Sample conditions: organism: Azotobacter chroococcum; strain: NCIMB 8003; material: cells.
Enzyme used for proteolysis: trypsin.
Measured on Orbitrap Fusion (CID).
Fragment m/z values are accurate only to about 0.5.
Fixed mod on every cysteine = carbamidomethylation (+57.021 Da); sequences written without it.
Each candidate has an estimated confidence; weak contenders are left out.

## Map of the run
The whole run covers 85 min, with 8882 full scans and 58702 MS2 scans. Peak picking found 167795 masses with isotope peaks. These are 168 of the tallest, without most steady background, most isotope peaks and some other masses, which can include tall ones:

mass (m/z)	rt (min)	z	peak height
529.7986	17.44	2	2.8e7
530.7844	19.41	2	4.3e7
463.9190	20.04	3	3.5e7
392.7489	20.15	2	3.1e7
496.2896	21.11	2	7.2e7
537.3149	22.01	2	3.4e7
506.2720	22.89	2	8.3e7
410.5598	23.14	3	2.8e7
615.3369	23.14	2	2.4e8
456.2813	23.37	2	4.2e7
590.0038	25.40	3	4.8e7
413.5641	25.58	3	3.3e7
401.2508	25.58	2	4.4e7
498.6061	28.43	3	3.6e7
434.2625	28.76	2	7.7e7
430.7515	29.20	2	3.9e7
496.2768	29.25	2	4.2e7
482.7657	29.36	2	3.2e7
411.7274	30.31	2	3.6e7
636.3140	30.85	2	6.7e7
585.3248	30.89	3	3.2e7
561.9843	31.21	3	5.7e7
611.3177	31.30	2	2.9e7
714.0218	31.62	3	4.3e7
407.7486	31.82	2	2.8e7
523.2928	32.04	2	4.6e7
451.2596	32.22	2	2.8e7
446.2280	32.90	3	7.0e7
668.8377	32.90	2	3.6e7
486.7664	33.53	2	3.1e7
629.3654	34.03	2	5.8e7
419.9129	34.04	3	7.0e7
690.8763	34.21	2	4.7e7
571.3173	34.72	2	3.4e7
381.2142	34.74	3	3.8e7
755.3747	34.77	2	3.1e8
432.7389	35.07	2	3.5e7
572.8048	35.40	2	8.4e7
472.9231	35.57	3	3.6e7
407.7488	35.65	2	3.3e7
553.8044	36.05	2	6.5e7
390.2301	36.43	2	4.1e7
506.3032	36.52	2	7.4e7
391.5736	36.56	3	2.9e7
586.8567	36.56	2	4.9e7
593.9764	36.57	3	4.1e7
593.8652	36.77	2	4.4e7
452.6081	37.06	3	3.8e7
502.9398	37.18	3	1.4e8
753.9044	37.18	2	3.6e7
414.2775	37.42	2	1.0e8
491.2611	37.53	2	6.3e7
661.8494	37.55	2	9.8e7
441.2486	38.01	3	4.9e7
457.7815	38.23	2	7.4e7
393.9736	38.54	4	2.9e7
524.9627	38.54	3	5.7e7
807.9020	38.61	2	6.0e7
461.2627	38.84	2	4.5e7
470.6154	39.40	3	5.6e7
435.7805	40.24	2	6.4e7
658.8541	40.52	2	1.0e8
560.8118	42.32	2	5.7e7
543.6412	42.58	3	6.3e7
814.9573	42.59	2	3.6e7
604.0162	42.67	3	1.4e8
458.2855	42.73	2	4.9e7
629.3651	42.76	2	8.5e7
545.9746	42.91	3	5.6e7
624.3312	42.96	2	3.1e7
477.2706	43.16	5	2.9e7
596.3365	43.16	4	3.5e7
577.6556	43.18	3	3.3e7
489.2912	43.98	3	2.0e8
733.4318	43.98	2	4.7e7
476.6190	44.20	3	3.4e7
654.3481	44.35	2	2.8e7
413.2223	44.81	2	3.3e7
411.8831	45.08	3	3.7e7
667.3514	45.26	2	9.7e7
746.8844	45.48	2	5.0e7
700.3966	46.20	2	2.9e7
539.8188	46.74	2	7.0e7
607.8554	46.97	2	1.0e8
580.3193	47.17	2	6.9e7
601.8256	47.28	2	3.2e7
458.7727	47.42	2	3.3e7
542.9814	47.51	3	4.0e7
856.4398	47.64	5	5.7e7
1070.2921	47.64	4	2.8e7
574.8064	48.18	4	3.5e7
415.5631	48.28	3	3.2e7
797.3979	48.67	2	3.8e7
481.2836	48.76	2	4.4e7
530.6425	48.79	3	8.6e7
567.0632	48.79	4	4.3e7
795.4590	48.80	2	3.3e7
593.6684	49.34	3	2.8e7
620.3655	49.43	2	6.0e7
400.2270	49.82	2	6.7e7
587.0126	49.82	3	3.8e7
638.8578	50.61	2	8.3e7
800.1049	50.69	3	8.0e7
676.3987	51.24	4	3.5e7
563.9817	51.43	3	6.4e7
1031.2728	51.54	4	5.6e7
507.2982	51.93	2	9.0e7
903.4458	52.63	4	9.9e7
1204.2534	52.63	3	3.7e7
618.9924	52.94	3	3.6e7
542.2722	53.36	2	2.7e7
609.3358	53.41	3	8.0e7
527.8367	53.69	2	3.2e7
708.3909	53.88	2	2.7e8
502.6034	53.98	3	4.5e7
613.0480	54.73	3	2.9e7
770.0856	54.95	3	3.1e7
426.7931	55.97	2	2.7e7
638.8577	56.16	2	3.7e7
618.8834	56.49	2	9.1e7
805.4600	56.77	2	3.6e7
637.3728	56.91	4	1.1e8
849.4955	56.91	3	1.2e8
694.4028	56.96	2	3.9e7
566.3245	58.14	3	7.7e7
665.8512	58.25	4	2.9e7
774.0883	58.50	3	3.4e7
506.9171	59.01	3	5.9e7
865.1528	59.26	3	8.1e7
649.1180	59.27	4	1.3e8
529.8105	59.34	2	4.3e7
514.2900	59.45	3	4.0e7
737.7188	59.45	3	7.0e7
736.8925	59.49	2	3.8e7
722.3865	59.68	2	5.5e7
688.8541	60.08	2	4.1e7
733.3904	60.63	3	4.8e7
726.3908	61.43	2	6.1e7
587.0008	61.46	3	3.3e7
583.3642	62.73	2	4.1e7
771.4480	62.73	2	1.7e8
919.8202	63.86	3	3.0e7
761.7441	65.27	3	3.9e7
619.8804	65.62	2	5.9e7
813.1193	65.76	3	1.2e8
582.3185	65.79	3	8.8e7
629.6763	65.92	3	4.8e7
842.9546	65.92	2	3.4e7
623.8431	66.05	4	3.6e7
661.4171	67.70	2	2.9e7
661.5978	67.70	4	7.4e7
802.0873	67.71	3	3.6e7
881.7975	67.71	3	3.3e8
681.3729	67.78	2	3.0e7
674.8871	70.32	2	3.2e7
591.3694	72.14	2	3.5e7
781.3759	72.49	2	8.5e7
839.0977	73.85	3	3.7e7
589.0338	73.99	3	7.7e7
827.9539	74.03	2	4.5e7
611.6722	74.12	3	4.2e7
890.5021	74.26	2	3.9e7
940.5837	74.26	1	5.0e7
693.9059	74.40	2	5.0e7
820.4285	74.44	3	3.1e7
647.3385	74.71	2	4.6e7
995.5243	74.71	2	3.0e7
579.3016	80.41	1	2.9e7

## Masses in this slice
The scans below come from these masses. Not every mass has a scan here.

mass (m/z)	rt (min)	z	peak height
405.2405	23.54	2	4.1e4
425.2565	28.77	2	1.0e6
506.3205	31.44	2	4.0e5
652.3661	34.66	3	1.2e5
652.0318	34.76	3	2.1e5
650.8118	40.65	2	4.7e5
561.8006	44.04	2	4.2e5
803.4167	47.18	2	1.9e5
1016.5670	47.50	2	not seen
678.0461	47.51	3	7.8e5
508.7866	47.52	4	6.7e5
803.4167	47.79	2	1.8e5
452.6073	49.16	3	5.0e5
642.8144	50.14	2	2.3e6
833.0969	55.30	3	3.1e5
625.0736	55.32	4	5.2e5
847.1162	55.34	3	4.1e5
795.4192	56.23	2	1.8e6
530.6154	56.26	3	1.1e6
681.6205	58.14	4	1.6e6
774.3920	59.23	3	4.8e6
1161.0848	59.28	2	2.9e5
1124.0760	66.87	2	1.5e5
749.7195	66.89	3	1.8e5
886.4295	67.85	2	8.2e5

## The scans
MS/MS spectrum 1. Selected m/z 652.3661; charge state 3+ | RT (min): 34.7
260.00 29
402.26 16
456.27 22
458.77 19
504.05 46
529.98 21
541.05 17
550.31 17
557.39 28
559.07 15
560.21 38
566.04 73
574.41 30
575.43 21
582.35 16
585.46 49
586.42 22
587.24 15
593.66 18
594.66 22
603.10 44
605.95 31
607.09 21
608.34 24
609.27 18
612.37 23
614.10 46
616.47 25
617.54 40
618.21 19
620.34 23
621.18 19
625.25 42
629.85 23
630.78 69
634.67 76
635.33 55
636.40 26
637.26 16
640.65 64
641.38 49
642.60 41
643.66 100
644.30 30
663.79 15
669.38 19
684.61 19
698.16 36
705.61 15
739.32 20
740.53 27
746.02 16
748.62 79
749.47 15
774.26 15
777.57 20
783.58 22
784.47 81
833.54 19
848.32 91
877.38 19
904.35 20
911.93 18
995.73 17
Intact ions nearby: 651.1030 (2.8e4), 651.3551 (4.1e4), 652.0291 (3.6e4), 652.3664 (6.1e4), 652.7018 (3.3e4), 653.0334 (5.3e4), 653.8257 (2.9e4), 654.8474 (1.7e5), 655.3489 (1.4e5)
Matches: {"MQKATGQLGQSHLLSQVK via the M+1 peak": 0.99}
Ion assignments:
  260.00 b2+
  456.27 y8++
  560.21 b5+
  566.04 b11++ or y16+++
  574.41 y5+
  634.67 b12++
  669.38 y12++ or y6-H2O+
  698.16 y13++
  748.62 y14++
  848.32 y16++
  904.35 b17++
  911.93 y17++

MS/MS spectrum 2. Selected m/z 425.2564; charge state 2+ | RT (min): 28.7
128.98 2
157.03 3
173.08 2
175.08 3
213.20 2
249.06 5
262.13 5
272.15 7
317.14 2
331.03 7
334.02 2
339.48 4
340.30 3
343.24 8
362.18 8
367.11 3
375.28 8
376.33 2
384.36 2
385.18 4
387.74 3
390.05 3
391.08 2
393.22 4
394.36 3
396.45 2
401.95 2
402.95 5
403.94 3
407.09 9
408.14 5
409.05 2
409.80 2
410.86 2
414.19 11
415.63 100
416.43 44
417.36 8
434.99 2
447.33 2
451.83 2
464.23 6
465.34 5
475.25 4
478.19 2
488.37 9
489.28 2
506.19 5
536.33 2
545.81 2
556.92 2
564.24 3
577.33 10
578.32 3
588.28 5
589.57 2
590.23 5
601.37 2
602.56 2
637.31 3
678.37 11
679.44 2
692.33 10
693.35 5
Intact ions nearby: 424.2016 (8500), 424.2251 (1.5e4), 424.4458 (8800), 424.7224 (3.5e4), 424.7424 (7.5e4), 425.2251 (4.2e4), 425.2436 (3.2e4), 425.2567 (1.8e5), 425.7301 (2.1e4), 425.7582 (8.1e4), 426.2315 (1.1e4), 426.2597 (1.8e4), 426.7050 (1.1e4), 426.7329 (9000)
Matches: no confident match

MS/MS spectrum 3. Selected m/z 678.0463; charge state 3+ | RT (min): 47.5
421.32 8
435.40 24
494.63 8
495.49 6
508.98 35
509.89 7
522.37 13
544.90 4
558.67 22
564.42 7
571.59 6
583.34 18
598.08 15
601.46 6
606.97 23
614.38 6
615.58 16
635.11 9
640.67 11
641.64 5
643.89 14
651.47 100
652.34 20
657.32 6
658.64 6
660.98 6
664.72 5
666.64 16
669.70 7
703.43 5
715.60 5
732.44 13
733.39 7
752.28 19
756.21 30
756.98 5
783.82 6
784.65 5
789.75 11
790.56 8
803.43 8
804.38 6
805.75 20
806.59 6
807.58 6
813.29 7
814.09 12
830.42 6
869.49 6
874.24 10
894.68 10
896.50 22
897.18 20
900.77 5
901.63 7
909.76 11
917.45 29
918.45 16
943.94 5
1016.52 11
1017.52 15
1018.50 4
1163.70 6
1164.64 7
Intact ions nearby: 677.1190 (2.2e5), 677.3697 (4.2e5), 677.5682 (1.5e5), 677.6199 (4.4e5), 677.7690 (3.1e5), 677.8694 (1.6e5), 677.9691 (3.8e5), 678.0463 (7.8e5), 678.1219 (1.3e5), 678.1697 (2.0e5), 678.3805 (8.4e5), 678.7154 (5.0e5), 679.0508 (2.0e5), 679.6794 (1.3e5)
Matches: {"LTAHVPLHFVNAENSVGVK": 0.99}
Ion assignments:
  435.40 b8++
  508.98 y10++ or b9++
  522.37 b5+
  558.67 b10++
  583.34 y16+++
  615.58 b11++
  640.67 y18+++
  732.44 b7+ or y7+
  756.21 y14++
  803.43 y8+
  805.75 y15++
  869.49 b8+
  874.24 y16++
  909.76 y17++
  917.45 y9+
  918.45 y9+ M+1
  1016.52 y10+ or b9+
  1163.70 y11+

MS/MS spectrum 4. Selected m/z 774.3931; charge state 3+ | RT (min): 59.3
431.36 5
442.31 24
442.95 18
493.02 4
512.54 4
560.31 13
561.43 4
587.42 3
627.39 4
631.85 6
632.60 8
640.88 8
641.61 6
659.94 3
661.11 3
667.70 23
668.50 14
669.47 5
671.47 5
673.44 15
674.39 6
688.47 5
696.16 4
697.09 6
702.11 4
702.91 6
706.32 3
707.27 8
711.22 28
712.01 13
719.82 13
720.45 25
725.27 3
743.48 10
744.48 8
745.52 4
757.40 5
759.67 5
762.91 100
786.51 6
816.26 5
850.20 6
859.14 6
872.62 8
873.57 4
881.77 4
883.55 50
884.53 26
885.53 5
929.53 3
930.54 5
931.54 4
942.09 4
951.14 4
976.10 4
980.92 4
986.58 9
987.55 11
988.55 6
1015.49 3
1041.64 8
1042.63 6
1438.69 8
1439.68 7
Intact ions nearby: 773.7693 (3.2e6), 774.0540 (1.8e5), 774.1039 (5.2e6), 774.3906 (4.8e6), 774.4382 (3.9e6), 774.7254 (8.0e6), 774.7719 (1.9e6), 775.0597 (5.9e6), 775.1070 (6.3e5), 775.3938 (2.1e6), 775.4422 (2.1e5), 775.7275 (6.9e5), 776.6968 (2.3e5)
Matches: {"EYQALYHNNFGTPLLEQGAR": 0.98}
Ion assignments:
  431.36 y4+
  442.31 y8++
  560.31 y5+
  561.43 y5+ M+1
  587.42 b5-H2O+
  640.88 b10++
  673.44 y6+
  674.39 y6+ M+1
  719.82 b12++
  786.51 y7+
  859.14 y15++
  883.55 y8+
  884.53 y8+ M+1
  951.14 y17++
  1041.64 y10+
  1042.63 y10+ M+1
  1438.69 b12+
  1439.68 b12+ M+1

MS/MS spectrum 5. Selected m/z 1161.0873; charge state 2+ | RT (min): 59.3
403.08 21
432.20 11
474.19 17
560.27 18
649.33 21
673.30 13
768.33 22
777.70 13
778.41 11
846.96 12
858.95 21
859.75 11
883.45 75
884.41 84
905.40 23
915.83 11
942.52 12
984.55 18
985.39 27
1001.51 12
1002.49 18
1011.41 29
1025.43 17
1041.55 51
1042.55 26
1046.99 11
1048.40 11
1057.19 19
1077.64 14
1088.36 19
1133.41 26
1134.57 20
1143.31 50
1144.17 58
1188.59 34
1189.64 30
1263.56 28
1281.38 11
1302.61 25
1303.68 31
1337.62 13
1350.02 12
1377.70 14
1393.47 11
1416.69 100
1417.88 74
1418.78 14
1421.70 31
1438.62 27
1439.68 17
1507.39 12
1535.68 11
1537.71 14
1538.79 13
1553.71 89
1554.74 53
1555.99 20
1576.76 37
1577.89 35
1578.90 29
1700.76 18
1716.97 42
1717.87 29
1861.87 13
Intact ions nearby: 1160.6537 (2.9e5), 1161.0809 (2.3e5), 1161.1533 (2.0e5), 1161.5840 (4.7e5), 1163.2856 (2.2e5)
The same neutral mass as scan 4, at another charge and at about the same time. Recurring here: that scan's b12+, y5+, y6+, y8+, y10+ and y15++.
Matches: {"EYQALYHNNFGTPLLEQGAR": 0.99}
Ion assignments:
  403.08 b3-H2O+
  474.19 b4-H2O+
  560.27 y5+
  673.30 y6+
  768.33 b6+
  858.95 y15++
  883.45 y8+
  905.40 b7+
  984.55 y9+
  1002.49 b8-NH3+
  1041.55 y10+
  1042.55 y10+ M+1
  1133.41 b9+
  1134.57 b9+ M+1
  1188.59 y11+
  1189.64 y11+ M+1
  1263.56 b10-NH3+
  1302.61 y12+
  1337.62 b11+
  1416.69 y13+
  1417.88 y13+ M+1
  1438.62 b12+
  1439.68 b12+ M+1
  1535.68 b13+
  1553.71 y14+
  1554.74 y14+ M+1
  1716.97 y15+
  1717.87 y15+ M+1

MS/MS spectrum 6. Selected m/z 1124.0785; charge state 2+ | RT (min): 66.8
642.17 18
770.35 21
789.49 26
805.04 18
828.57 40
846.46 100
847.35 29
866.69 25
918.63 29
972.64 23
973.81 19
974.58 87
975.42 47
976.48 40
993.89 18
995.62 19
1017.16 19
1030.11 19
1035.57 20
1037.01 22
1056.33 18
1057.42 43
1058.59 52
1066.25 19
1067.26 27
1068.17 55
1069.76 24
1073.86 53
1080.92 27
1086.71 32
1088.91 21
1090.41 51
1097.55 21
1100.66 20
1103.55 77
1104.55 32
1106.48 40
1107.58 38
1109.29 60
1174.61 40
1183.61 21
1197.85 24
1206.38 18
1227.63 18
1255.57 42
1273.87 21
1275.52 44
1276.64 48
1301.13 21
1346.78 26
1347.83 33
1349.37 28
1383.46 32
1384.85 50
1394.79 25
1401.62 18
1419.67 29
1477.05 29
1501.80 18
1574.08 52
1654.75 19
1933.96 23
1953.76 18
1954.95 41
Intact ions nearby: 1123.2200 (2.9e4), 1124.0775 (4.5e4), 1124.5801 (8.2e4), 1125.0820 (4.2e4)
Matches: {"LTVAGSDQEATAEGAGPVDAIFK": 0.99}
Ion assignments:
  789.49 y7+
  846.46 y8+
  847.35 y8+ M+1
  972.64 b10+
  974.58 y10+
  975.42 y10+ M+1
  1017.16 y21++
  1103.55 y11+
  1104.55 y11+ M+1
  1174.61 y12+
  1255.57 b13-H2O+
  1275.52 y13+
  1346.78 y14+
  1401.62 b15+
  1654.75 b18+
  1933.96 y20+

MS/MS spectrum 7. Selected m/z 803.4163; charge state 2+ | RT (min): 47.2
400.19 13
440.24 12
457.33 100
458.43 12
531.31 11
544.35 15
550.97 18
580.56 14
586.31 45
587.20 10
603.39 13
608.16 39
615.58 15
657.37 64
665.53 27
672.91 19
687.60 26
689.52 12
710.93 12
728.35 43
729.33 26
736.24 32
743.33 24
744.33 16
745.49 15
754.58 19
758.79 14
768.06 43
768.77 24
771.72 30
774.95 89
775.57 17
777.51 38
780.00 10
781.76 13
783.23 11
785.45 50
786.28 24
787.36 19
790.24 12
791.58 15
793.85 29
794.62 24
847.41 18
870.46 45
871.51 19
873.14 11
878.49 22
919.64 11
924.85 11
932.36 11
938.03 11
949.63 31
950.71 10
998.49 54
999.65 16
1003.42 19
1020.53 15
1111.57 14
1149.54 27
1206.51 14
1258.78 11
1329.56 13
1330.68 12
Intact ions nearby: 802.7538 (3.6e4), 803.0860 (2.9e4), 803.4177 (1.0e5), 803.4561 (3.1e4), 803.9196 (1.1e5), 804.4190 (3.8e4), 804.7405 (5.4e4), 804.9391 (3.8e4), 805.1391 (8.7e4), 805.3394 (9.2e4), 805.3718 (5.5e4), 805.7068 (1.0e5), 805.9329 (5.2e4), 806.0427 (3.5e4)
Matches: {"YLAM[+15.9949]IQAAAAEGPQR": 0.99}
Ion assignments:
  400.19 y3+ or y8++
  440.24 y4-NH3+
  457.33 y4+
  458.43 y4+ M+1
  586.31 y5+
  587.20 y5+ M+1
  657.37 y6+
  665.53 y13++
  728.35 y7+
  729.33 y7+ M+1
  870.46 y9+
  871.51 y9+ M+1
  878.49 b8+
  949.63 b9+
  950.71 b9+ M+1
  998.49 y10+
  999.65 y10+ M+1
  1003.42 b10-NH3+
  1020.53 b10+
  1111.57 y11+
  1149.54 b11+
  1206.51 b12+
  1258.78 y12+
  1329.56 y13+
  1330.68 y13+ M+1

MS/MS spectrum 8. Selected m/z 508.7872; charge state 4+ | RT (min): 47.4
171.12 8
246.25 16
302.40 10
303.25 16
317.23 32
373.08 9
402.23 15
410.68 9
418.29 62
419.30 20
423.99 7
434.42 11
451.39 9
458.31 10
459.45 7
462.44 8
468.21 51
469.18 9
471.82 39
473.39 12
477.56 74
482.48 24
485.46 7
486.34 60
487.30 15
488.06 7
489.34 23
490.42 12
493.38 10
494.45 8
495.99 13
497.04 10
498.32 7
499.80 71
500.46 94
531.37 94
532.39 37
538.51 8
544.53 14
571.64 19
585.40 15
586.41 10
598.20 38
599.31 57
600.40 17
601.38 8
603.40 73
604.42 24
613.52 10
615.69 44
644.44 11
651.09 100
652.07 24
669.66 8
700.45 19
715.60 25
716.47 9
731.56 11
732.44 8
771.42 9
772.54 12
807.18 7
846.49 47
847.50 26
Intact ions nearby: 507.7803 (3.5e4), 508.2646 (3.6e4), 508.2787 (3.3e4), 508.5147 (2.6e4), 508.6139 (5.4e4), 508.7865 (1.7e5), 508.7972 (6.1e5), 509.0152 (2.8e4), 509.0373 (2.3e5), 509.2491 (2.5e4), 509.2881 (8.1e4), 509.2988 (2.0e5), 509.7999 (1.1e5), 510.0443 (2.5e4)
Matches: {"LTAHVPLHFVNAENSVGVK": 0.99}
Ion assignments:
  246.25 y2+
  302.40 y6++
  303.25 y3+
  402.23 y4+
  434.42 y12+++ or b12+++
  477.56 b13+++
  489.34 y5+
  499.80 b9-H2O++ or y10-H2O++
  585.40 y6-H2O+
  603.40 y6+
  604.42 y6+ M+1
  615.69 b11++
  651.09 b12++ or y12++
  715.60 b13++
  772.54 b14++
  807.18 b15-H2O++

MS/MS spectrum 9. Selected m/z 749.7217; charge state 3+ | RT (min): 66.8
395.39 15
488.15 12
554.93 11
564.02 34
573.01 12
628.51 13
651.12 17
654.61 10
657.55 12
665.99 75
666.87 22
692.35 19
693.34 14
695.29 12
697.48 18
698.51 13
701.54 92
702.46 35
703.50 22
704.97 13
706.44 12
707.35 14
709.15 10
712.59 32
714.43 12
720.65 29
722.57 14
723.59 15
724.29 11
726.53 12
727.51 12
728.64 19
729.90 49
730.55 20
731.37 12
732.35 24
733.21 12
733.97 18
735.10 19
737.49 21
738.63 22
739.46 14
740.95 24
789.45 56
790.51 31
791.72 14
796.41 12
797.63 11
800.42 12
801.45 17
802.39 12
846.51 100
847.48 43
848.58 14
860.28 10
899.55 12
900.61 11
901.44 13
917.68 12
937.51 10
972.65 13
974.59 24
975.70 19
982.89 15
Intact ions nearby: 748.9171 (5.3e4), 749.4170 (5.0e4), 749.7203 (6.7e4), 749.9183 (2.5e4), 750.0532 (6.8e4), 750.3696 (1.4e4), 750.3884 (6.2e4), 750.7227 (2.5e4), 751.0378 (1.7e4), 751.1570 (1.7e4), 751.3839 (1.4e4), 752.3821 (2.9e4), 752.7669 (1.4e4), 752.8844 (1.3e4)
The same neutral mass as scan 6, at another charge and at about the same time. The peaks in common include that scan's y7+, y8+ and y10+.
Matches: {"LTVAGSDQEATAEGAGPVDAIFK": 0.90}
Ion assignments:
  564.02 b12-H2O++
  573.01 b12++
  665.99 b14++
  692.35 y6+
  701.54 b15++
  729.90 b16++
  738.63 y15++
  789.45 y7+
  790.51 y7+ M+1
  846.51 y8+
  847.48 y8+ M+1
  860.28 y17++
  901.44 b9+
  917.68 y9+
  974.59 y10+

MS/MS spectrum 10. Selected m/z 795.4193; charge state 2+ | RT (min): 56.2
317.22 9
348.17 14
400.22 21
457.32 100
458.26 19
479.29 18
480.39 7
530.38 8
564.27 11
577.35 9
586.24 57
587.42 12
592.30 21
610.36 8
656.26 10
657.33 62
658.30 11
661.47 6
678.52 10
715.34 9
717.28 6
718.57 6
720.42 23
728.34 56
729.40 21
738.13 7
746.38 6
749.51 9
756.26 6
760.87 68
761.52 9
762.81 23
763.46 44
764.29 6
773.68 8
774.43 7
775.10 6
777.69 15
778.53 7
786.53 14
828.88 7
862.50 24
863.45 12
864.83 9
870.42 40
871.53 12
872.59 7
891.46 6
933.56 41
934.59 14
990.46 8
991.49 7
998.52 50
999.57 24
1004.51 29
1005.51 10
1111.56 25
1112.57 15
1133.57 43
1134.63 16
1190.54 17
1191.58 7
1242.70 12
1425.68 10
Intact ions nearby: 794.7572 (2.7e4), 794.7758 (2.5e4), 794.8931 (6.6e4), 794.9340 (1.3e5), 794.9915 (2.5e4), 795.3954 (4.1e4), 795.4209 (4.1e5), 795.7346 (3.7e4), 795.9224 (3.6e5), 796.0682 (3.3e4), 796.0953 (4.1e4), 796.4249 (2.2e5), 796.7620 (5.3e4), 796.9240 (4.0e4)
Compared with scan 7, the neutral mass is about 15.99 Da lighter. The peaks in common include that scan's y4+, y5+, y6+, y7+, y9+, y10+ and y11+. Shifted by that mass: that scan's b8+ to 862.50, b9+ to 933.56, b10+ to 1004.51, b11+ to 1133.57, b12+ to 1190.54.
Matches: {"YLAMIQAAAAEGPQR": 0.99}
Ion assignments:
  348.17 b3+
  400.22 y3+
  457.32 y4+
  458.26 y4+ M+1
  479.29 b4+
  480.39 b4+ M+1
  564.27 a5+
  586.24 y5+
  587.42 y5+ M+1
  592.30 b5+
  657.33 y6+
  658.30 y6+ M+1
  720.42 b6+
  728.34 y7+
  729.40 y7+ M+1
  774.43 b7-NH3+
  786.53 parent-H2O++
  862.50 b8+
  863.45 b8+ M+1
  870.42 y9+
  871.53 y9+ M+1
  933.56 b9+
  934.59 b9+ M+1
  998.52 y10+
  999.57 y10+ M+1
  1004.51 b10+
  1005.51 b10+ M+1
  1111.56 y11+
  1112.57 y11+ M+1
  1133.57 b11+
  1134.63 b11+ M+1
  1190.54 b12+
  1191.58 b12+ M+1
  1242.70 y12+

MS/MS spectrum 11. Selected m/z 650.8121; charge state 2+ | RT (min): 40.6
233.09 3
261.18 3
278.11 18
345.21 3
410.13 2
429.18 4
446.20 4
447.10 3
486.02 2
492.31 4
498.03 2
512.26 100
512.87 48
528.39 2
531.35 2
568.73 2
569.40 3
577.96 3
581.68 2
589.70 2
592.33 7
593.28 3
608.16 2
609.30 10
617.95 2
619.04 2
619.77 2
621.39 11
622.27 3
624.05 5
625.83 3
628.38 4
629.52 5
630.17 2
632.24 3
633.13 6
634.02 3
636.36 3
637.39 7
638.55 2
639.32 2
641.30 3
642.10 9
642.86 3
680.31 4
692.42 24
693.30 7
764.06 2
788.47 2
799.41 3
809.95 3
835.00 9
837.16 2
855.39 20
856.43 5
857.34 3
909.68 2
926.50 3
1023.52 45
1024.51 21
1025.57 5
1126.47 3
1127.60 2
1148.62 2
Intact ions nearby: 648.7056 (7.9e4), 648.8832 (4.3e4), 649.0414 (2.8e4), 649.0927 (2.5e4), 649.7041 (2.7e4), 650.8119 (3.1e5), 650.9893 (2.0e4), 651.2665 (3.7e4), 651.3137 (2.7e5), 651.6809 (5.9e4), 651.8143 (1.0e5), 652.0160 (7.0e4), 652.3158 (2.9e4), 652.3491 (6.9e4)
Matches: {"YNPAYAEM[+15.9949]GLR": 0.99}
Ion assignments:
  261.18 b2-NH3+
  278.11 b2+
  345.21 y3+
  429.18 b4-NH3+
  446.20 b4+
  492.31 y4+
  512.26 y9++
  569.40 y10++
  592.33 b5-NH3+
  593.28 b5-NH3+ M+1
  609.30 b5+
  621.39 y5+
  622.27 y5+ M+1
  642.10 parent-H2O++
  680.31 b6+
  692.42 y6+
  693.30 y6+ M+1
  855.39 y7+
  856.43 y7+ M+1
  926.50 y8+
  1023.52 y9+
  1024.51 y9+ M+1
  1126.47 b10+
  1127.60 b10+ M+1

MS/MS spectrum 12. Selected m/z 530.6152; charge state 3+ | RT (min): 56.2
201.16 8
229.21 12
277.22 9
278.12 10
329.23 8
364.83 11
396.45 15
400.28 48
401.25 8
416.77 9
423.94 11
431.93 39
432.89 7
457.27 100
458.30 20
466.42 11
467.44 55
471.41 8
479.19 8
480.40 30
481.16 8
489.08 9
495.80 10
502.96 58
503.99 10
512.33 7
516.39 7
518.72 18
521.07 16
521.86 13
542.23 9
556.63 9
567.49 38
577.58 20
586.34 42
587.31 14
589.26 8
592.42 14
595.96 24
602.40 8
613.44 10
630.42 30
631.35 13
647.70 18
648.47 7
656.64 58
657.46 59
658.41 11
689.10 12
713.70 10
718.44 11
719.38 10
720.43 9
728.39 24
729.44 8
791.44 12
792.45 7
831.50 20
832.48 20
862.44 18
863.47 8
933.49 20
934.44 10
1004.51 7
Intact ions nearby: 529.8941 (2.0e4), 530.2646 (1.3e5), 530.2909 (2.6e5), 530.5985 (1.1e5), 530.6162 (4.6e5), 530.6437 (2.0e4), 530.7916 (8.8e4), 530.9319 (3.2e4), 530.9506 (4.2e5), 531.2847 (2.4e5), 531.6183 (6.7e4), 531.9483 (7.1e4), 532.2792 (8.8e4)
The same neutral mass as scan 10, in a different charge state and at about the same time. The peaks in common include scan 10's b5+, b8+, b9+, b10+, y3+, y4+, y5+ and y7+.
Matches: {"YLAMIQAAAAEGPQR": 0.99}
Ion assignments:
  229.21 y4++
  277.22 b2+
  329.23 y6++
  364.83 y7++
  396.45 b7++
  400.28 y3+
  401.25 y3+ M+1
  431.93 b8++
  457.27 y4+
  458.30 y4+ M+1
  467.44 b9++
  479.19 b4+
  502.96 b10++
  556.63 y11++
  567.49 b11++
  586.34 y5+
  587.31 y5+ M+1
  592.42 b5+
  595.96 b12++
  657.46 y6+ or y13++
  728.39 y7+
  729.44 y7+ M+1
  791.44 b7+
  792.45 b7+ M+1
  862.44 b8+
  863.47 b8+ M+1
  933.49 b9+
  934.44 b9+ M+1
  1004.51 b10+

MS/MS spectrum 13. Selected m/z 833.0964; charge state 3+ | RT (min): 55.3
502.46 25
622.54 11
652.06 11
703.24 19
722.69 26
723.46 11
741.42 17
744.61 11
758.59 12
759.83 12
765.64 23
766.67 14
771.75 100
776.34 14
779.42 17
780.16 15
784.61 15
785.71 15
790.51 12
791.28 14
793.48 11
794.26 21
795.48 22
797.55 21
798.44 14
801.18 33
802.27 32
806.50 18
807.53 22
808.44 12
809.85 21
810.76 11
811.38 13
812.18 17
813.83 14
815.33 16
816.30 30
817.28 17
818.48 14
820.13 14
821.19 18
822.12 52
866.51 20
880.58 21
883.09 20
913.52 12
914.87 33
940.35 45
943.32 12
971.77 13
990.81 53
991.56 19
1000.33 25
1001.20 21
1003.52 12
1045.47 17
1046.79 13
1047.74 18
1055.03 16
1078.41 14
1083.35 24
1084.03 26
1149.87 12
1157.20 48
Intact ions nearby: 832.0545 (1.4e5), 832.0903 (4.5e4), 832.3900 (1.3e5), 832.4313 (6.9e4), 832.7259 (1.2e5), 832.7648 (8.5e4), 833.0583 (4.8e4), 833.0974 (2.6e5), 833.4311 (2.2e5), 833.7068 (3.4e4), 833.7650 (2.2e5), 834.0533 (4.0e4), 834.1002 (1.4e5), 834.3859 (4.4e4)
Matches: {"GQFGQTNYSAAKAGIHGFTMALAR": 0.90}
Ion assignments:
  722.69 y14++ or y21+++
  771.75 y22+++
  801.18 y16++
  816.30 b16++
  866.51 y8+
  883.09 y17++
  940.35 y18++
  990.81 y19++
  1003.52 y9+
  1083.35 y21++

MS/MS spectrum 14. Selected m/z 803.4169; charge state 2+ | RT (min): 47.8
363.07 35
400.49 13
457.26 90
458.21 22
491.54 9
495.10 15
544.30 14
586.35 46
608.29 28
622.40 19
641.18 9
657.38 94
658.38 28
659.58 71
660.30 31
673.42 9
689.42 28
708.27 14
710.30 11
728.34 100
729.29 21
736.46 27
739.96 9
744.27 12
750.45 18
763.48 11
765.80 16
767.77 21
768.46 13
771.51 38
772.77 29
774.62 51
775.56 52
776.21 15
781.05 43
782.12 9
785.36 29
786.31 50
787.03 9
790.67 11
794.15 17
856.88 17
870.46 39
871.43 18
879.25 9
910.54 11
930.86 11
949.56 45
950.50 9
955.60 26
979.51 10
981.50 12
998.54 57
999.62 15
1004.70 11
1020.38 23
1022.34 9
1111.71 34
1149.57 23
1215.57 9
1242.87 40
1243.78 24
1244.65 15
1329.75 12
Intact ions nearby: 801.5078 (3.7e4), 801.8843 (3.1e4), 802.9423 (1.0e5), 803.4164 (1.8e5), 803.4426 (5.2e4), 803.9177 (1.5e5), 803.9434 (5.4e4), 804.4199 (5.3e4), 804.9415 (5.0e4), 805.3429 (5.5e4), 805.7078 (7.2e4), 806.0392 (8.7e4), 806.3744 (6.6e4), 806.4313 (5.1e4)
Same precursor as scan 7. Recurring here: scan 7's y4+, y5+, y6+, y7+, y9+, y10+, y11+ and y13+.
Matches: {"YLAM[+15.9949]IQAAAAEGPQR": 0.99}
Ion assignments:
  400.49 y8++
  457.26 y4+
  458.21 y4+ M+1
  586.35 y5+
  608.29 b5+
  657.38 y6+
  658.38 y6+ M+1
  728.34 y7+
  729.29 y7+ M+1
  736.46 b6+
  870.46 y9+
  871.43 y9+ M+1
  949.56 b9+
  950.50 b9+ M+1
  981.50 y10-NH3+
  998.54 y10+
  999.62 y10+ M+1
  1111.71 y11+
  1149.57 b11+
  1329.75 y13+

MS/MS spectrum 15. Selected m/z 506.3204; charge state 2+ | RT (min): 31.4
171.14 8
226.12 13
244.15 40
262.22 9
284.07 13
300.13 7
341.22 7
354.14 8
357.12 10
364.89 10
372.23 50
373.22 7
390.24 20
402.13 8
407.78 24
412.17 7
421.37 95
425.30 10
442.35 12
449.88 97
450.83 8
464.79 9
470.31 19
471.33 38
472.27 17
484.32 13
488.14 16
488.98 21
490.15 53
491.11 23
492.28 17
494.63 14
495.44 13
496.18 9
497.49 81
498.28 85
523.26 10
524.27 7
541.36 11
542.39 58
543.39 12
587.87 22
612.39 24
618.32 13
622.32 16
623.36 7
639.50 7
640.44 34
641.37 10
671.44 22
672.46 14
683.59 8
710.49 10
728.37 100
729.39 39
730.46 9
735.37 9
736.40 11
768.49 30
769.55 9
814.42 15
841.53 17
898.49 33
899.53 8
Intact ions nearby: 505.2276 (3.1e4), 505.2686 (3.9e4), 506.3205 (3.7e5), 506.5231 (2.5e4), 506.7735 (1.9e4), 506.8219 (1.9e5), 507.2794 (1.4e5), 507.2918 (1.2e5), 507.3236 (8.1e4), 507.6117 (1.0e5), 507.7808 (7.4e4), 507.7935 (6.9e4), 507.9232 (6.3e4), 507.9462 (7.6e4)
Matches: {"LGLGEAVKPK": 0.99}
Ion assignments:
  171.14 b2+
  226.12 y2-H2O+
  244.15 y2+
  284.07 b3+
  341.22 b4+
  354.14 y3-H2O+
  364.89 y7++
  372.23 y3+
  373.22 y3+ M+1
  412.17 y8-H2O++
  421.37 y8++
  449.88 y9++
  470.31 b5+
  471.33 y4+
  497.49 parent-H2O++
  498.28 parent-NH3++
  523.26 b6-H2O+
  541.36 b6+
  542.39 y5+
  543.39 y5+ M+1
  612.39 a7+
  622.32 b7-H2O+
  640.44 b7+
  641.37 b7+ M+1
  671.44 y6+
  728.37 y7+
  729.39 y7+ M+1
  768.49 b8+
  769.55 b8+ M+1
  841.53 y8+
  898.49 y9+
  899.53 y9+ M+1

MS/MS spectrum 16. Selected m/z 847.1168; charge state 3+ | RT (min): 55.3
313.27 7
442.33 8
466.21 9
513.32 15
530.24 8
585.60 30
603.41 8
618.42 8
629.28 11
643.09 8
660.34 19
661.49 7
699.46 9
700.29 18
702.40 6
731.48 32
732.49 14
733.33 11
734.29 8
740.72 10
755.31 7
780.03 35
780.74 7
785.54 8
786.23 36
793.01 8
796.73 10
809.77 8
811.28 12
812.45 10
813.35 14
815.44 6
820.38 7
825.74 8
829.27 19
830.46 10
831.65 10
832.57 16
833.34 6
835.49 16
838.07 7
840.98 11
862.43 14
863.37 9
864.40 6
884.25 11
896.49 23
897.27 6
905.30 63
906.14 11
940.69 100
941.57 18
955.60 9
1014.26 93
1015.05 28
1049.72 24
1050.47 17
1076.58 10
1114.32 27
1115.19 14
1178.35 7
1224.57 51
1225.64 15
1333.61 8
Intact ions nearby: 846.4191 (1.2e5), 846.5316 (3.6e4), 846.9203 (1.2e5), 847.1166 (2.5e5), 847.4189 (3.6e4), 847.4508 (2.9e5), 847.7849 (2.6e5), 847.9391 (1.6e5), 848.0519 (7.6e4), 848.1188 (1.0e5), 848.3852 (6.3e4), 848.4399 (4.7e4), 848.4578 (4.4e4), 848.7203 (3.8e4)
Matches: {"AIQEAFAQPGELDINRVNAQQAR": 0.99}
Ion assignments:
  313.27 b3+
  442.33 b4+
  513.32 b5+
  585.60 y10++
  643.09 y11++
  660.34 b6+
  661.49 b6+ M+1
  699.46 y12++
  700.29 y19+++
  731.48 b7+
  732.49 b7+ M+1
  840.98 y15++
  905.30 y16++
  940.69 y17++
  1014.26 y18++
  1049.72 y19++
  1114.32 y20++
  1178.35 y21++

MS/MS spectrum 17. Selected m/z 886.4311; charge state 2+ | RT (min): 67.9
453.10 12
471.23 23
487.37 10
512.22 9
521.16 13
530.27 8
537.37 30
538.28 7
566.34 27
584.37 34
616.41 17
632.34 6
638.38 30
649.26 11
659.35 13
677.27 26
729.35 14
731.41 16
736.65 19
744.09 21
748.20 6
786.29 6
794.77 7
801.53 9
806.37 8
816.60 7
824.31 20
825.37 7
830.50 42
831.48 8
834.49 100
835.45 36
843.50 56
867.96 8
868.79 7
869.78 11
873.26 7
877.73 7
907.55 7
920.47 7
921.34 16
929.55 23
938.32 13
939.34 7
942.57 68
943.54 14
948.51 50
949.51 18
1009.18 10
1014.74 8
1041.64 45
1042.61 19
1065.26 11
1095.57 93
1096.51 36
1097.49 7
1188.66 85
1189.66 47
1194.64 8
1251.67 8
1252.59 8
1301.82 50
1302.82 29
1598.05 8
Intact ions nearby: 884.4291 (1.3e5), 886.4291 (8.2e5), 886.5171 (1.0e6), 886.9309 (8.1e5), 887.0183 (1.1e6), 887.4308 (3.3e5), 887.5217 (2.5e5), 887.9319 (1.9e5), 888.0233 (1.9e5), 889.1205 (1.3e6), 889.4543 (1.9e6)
Matches: {"FEEDGVFNPVTGSAFR": 0.99}
Ion assignments:
  521.16 b4+
  537.37 y5+
  538.28 y5+ M+1
  638.38 y6+
  649.26 a6+
  659.35 b6-H2O+
  677.27 b6+
  806.37 b7-H2O+
  816.60 y8-H2O+
  824.31 b7+
  825.37 b7+ M+1
  834.49 y8+
  835.45 y8+ M+1
  920.47 b8-H2O+
  921.34 b8-NH3+
  938.32 b8+
  939.34 b8+ M+1
  948.51 y9+
  949.51 y9+ M+1
  1095.57 y10+
  1096.51 y10+ M+1
  1194.64 y11+
  1251.67 y12+

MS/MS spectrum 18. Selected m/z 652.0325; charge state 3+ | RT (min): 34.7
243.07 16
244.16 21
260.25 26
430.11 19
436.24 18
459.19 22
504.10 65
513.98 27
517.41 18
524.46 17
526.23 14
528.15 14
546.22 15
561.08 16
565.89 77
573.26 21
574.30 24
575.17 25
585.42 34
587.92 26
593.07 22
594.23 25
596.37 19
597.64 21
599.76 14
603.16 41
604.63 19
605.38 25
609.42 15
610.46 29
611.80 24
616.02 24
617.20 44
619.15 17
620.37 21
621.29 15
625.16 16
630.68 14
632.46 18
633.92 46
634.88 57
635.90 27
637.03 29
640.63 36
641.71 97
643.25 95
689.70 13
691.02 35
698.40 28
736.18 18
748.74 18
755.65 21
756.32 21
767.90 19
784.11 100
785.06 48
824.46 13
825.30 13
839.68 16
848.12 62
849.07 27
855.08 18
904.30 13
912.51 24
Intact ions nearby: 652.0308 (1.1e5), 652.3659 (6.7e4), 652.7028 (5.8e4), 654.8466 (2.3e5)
Matches: {"MQKATGQLGQSHLLSQVK": 0.99}
Ion assignments:
  243.07 b2-NH3+
  260.25 b2+
  459.19 b4+
  565.89 b11++ or y16+++
  574.30 y5+
  605.38 y11++
  617.20 b6+
  691.02 b13++
  748.74 y14++
  784.11 y15++
  824.46 y7+
  848.12 y16++
  855.08 b16++

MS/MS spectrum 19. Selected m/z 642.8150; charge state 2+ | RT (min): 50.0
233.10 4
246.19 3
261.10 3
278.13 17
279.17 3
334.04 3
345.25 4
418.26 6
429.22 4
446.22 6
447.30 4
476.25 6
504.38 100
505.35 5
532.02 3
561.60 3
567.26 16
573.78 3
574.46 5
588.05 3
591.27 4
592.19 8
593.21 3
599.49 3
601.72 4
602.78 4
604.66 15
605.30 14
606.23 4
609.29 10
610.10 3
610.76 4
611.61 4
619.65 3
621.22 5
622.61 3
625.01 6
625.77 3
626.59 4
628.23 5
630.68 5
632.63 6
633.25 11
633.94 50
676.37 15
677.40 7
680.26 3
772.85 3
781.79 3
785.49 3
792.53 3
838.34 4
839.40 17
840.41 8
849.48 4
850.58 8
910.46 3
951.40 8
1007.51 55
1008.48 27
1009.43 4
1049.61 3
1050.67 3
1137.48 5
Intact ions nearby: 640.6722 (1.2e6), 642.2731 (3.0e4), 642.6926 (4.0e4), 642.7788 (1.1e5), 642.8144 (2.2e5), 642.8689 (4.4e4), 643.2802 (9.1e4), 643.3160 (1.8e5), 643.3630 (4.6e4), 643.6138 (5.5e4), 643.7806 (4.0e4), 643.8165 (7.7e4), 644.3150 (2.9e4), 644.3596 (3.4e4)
Compared with scan 11, this peptide measures about 15.99 Da lighter. Shared peaks include scan 11's b2+, b4+, b5+, b6+ and y3+. Shifted by that mass: that scan's y4+ to 476.25, y5+ to 605.30, y6+ to 676.37, y7+ to 839.40, y8+ to 910.46.
Matches: {"YNPAYAEMGLR": 0.99}
Ion assignments:
  261.10 b2-NH3+
  278.13 b2+
  345.25 y3+
  418.26 a4+
  429.22 b4-NH3+
  446.22 b4+
  476.25 y4+
  504.38 y9++
  591.27 b5-H2O+
  592.19 b5-NH3+
  593.21 b5-NH3+ M+1
  605.30 y5+
  606.23 y5+ M+1
  609.29 b5+
  610.10 b5+ M+1
  633.94 parent-H2O++
  676.37 y6+
  677.40 y6+ M+1
  680.26 b6+
  839.40 y7+
  840.41 y7+ M+1
  910.46 y8+
  1007.51 y9+
  1008.48 y9+ M+1

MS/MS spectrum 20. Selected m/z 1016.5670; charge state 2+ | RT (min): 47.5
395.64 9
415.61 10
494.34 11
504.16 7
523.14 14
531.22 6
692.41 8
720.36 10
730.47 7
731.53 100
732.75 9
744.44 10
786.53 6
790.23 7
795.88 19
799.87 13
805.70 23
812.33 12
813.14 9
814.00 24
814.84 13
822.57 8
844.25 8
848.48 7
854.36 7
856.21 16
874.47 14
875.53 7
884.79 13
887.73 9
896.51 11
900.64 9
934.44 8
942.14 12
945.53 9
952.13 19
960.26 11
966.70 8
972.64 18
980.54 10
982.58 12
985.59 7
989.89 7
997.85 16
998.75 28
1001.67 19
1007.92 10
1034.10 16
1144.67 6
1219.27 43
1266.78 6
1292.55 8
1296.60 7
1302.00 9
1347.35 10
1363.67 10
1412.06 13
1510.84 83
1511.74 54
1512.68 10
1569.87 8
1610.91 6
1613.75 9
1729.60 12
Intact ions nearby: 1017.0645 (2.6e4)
Matches: {"LTAHVPLHFVNAENSVGVK": 0.60}
Ion assignments:
  494.34 a5+
  504.16 b5-H2O+
  786.53 y8-NH3+
  805.70 y15++
  960.26 y18++
  1510.84 y14+
  1511.74 y14+ M+1
  1613.75 b15-NH3+

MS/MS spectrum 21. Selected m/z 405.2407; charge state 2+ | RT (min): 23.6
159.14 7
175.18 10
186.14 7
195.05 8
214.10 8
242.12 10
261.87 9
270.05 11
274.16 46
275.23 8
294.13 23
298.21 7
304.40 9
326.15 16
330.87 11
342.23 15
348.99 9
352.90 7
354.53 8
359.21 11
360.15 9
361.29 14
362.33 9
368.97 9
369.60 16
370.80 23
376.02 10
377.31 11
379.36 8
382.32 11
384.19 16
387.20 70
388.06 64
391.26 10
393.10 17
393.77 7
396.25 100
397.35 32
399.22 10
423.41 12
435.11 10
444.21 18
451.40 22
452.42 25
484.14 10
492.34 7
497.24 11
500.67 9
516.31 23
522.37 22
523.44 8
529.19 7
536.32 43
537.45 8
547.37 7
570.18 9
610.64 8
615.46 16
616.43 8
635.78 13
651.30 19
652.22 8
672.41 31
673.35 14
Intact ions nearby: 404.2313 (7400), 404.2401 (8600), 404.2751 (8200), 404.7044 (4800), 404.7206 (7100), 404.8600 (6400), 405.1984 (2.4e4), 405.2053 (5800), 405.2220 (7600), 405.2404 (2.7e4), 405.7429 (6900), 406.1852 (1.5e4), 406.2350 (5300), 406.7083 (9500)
Matches: {"HGVIEVR": 0.55}
Ion assignments:
  175.18 y1+
  195.05 b2+
  274.16 y2+
  294.13 b3+
  396.25 parent-H2O++
  516.31 y4+
  536.32 b5+
  537.45 b5+ M+1
  615.46 y5+
  616.43 y5+ M+1
  672.41 y6+
  673.35 y6+ M+1

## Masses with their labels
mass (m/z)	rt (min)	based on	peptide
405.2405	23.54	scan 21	HGVIEVR (uncertain)
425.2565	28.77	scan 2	unknown
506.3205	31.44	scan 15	LGLGEAVKPK
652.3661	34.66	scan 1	MQKATGQLGQSHLLSQVK via the M+1 peak
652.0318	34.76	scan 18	MQKATGQLGQSHLLSQVK
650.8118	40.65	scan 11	YNPAYAEM[+15.9949]GLR
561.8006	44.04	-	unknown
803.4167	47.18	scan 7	YLAM[+15.9949]IQAAAAEGPQR
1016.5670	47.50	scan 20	LTAHVPLHFVNAENSVGVK (uncertain)
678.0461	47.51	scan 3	LTAHVPLHFVNAENSVGVK
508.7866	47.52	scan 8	LTAHVPLHFVNAENSVGVK
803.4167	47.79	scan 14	YLAM[+15.9949]IQAAAAEGPQR
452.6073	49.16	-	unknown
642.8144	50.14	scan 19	YNPAYAEMGLR
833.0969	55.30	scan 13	GQFGQTNYSAAKAGIHGFTMALAR
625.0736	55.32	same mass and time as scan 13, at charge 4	GQFGQTNYSAAKAGIHGFTMALAR
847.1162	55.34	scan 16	AIQEAFAQPGELDINRVNAQQAR
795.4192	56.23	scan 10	YLAMIQAAAAEGPQR
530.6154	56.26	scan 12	YLAMIQAAAAEGPQR
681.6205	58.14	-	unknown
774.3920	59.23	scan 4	EYQALYHNNFGTPLLEQGAR
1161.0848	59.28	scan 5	EYQALYHNNFGTPLLEQGAR
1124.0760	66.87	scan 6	LTVAGSDQEATAEGAGPVDAIFK
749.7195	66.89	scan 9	LTVAGSDQEATAEGAGPVDAIFK
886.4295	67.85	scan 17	FEEDGVFNPVTGSAFR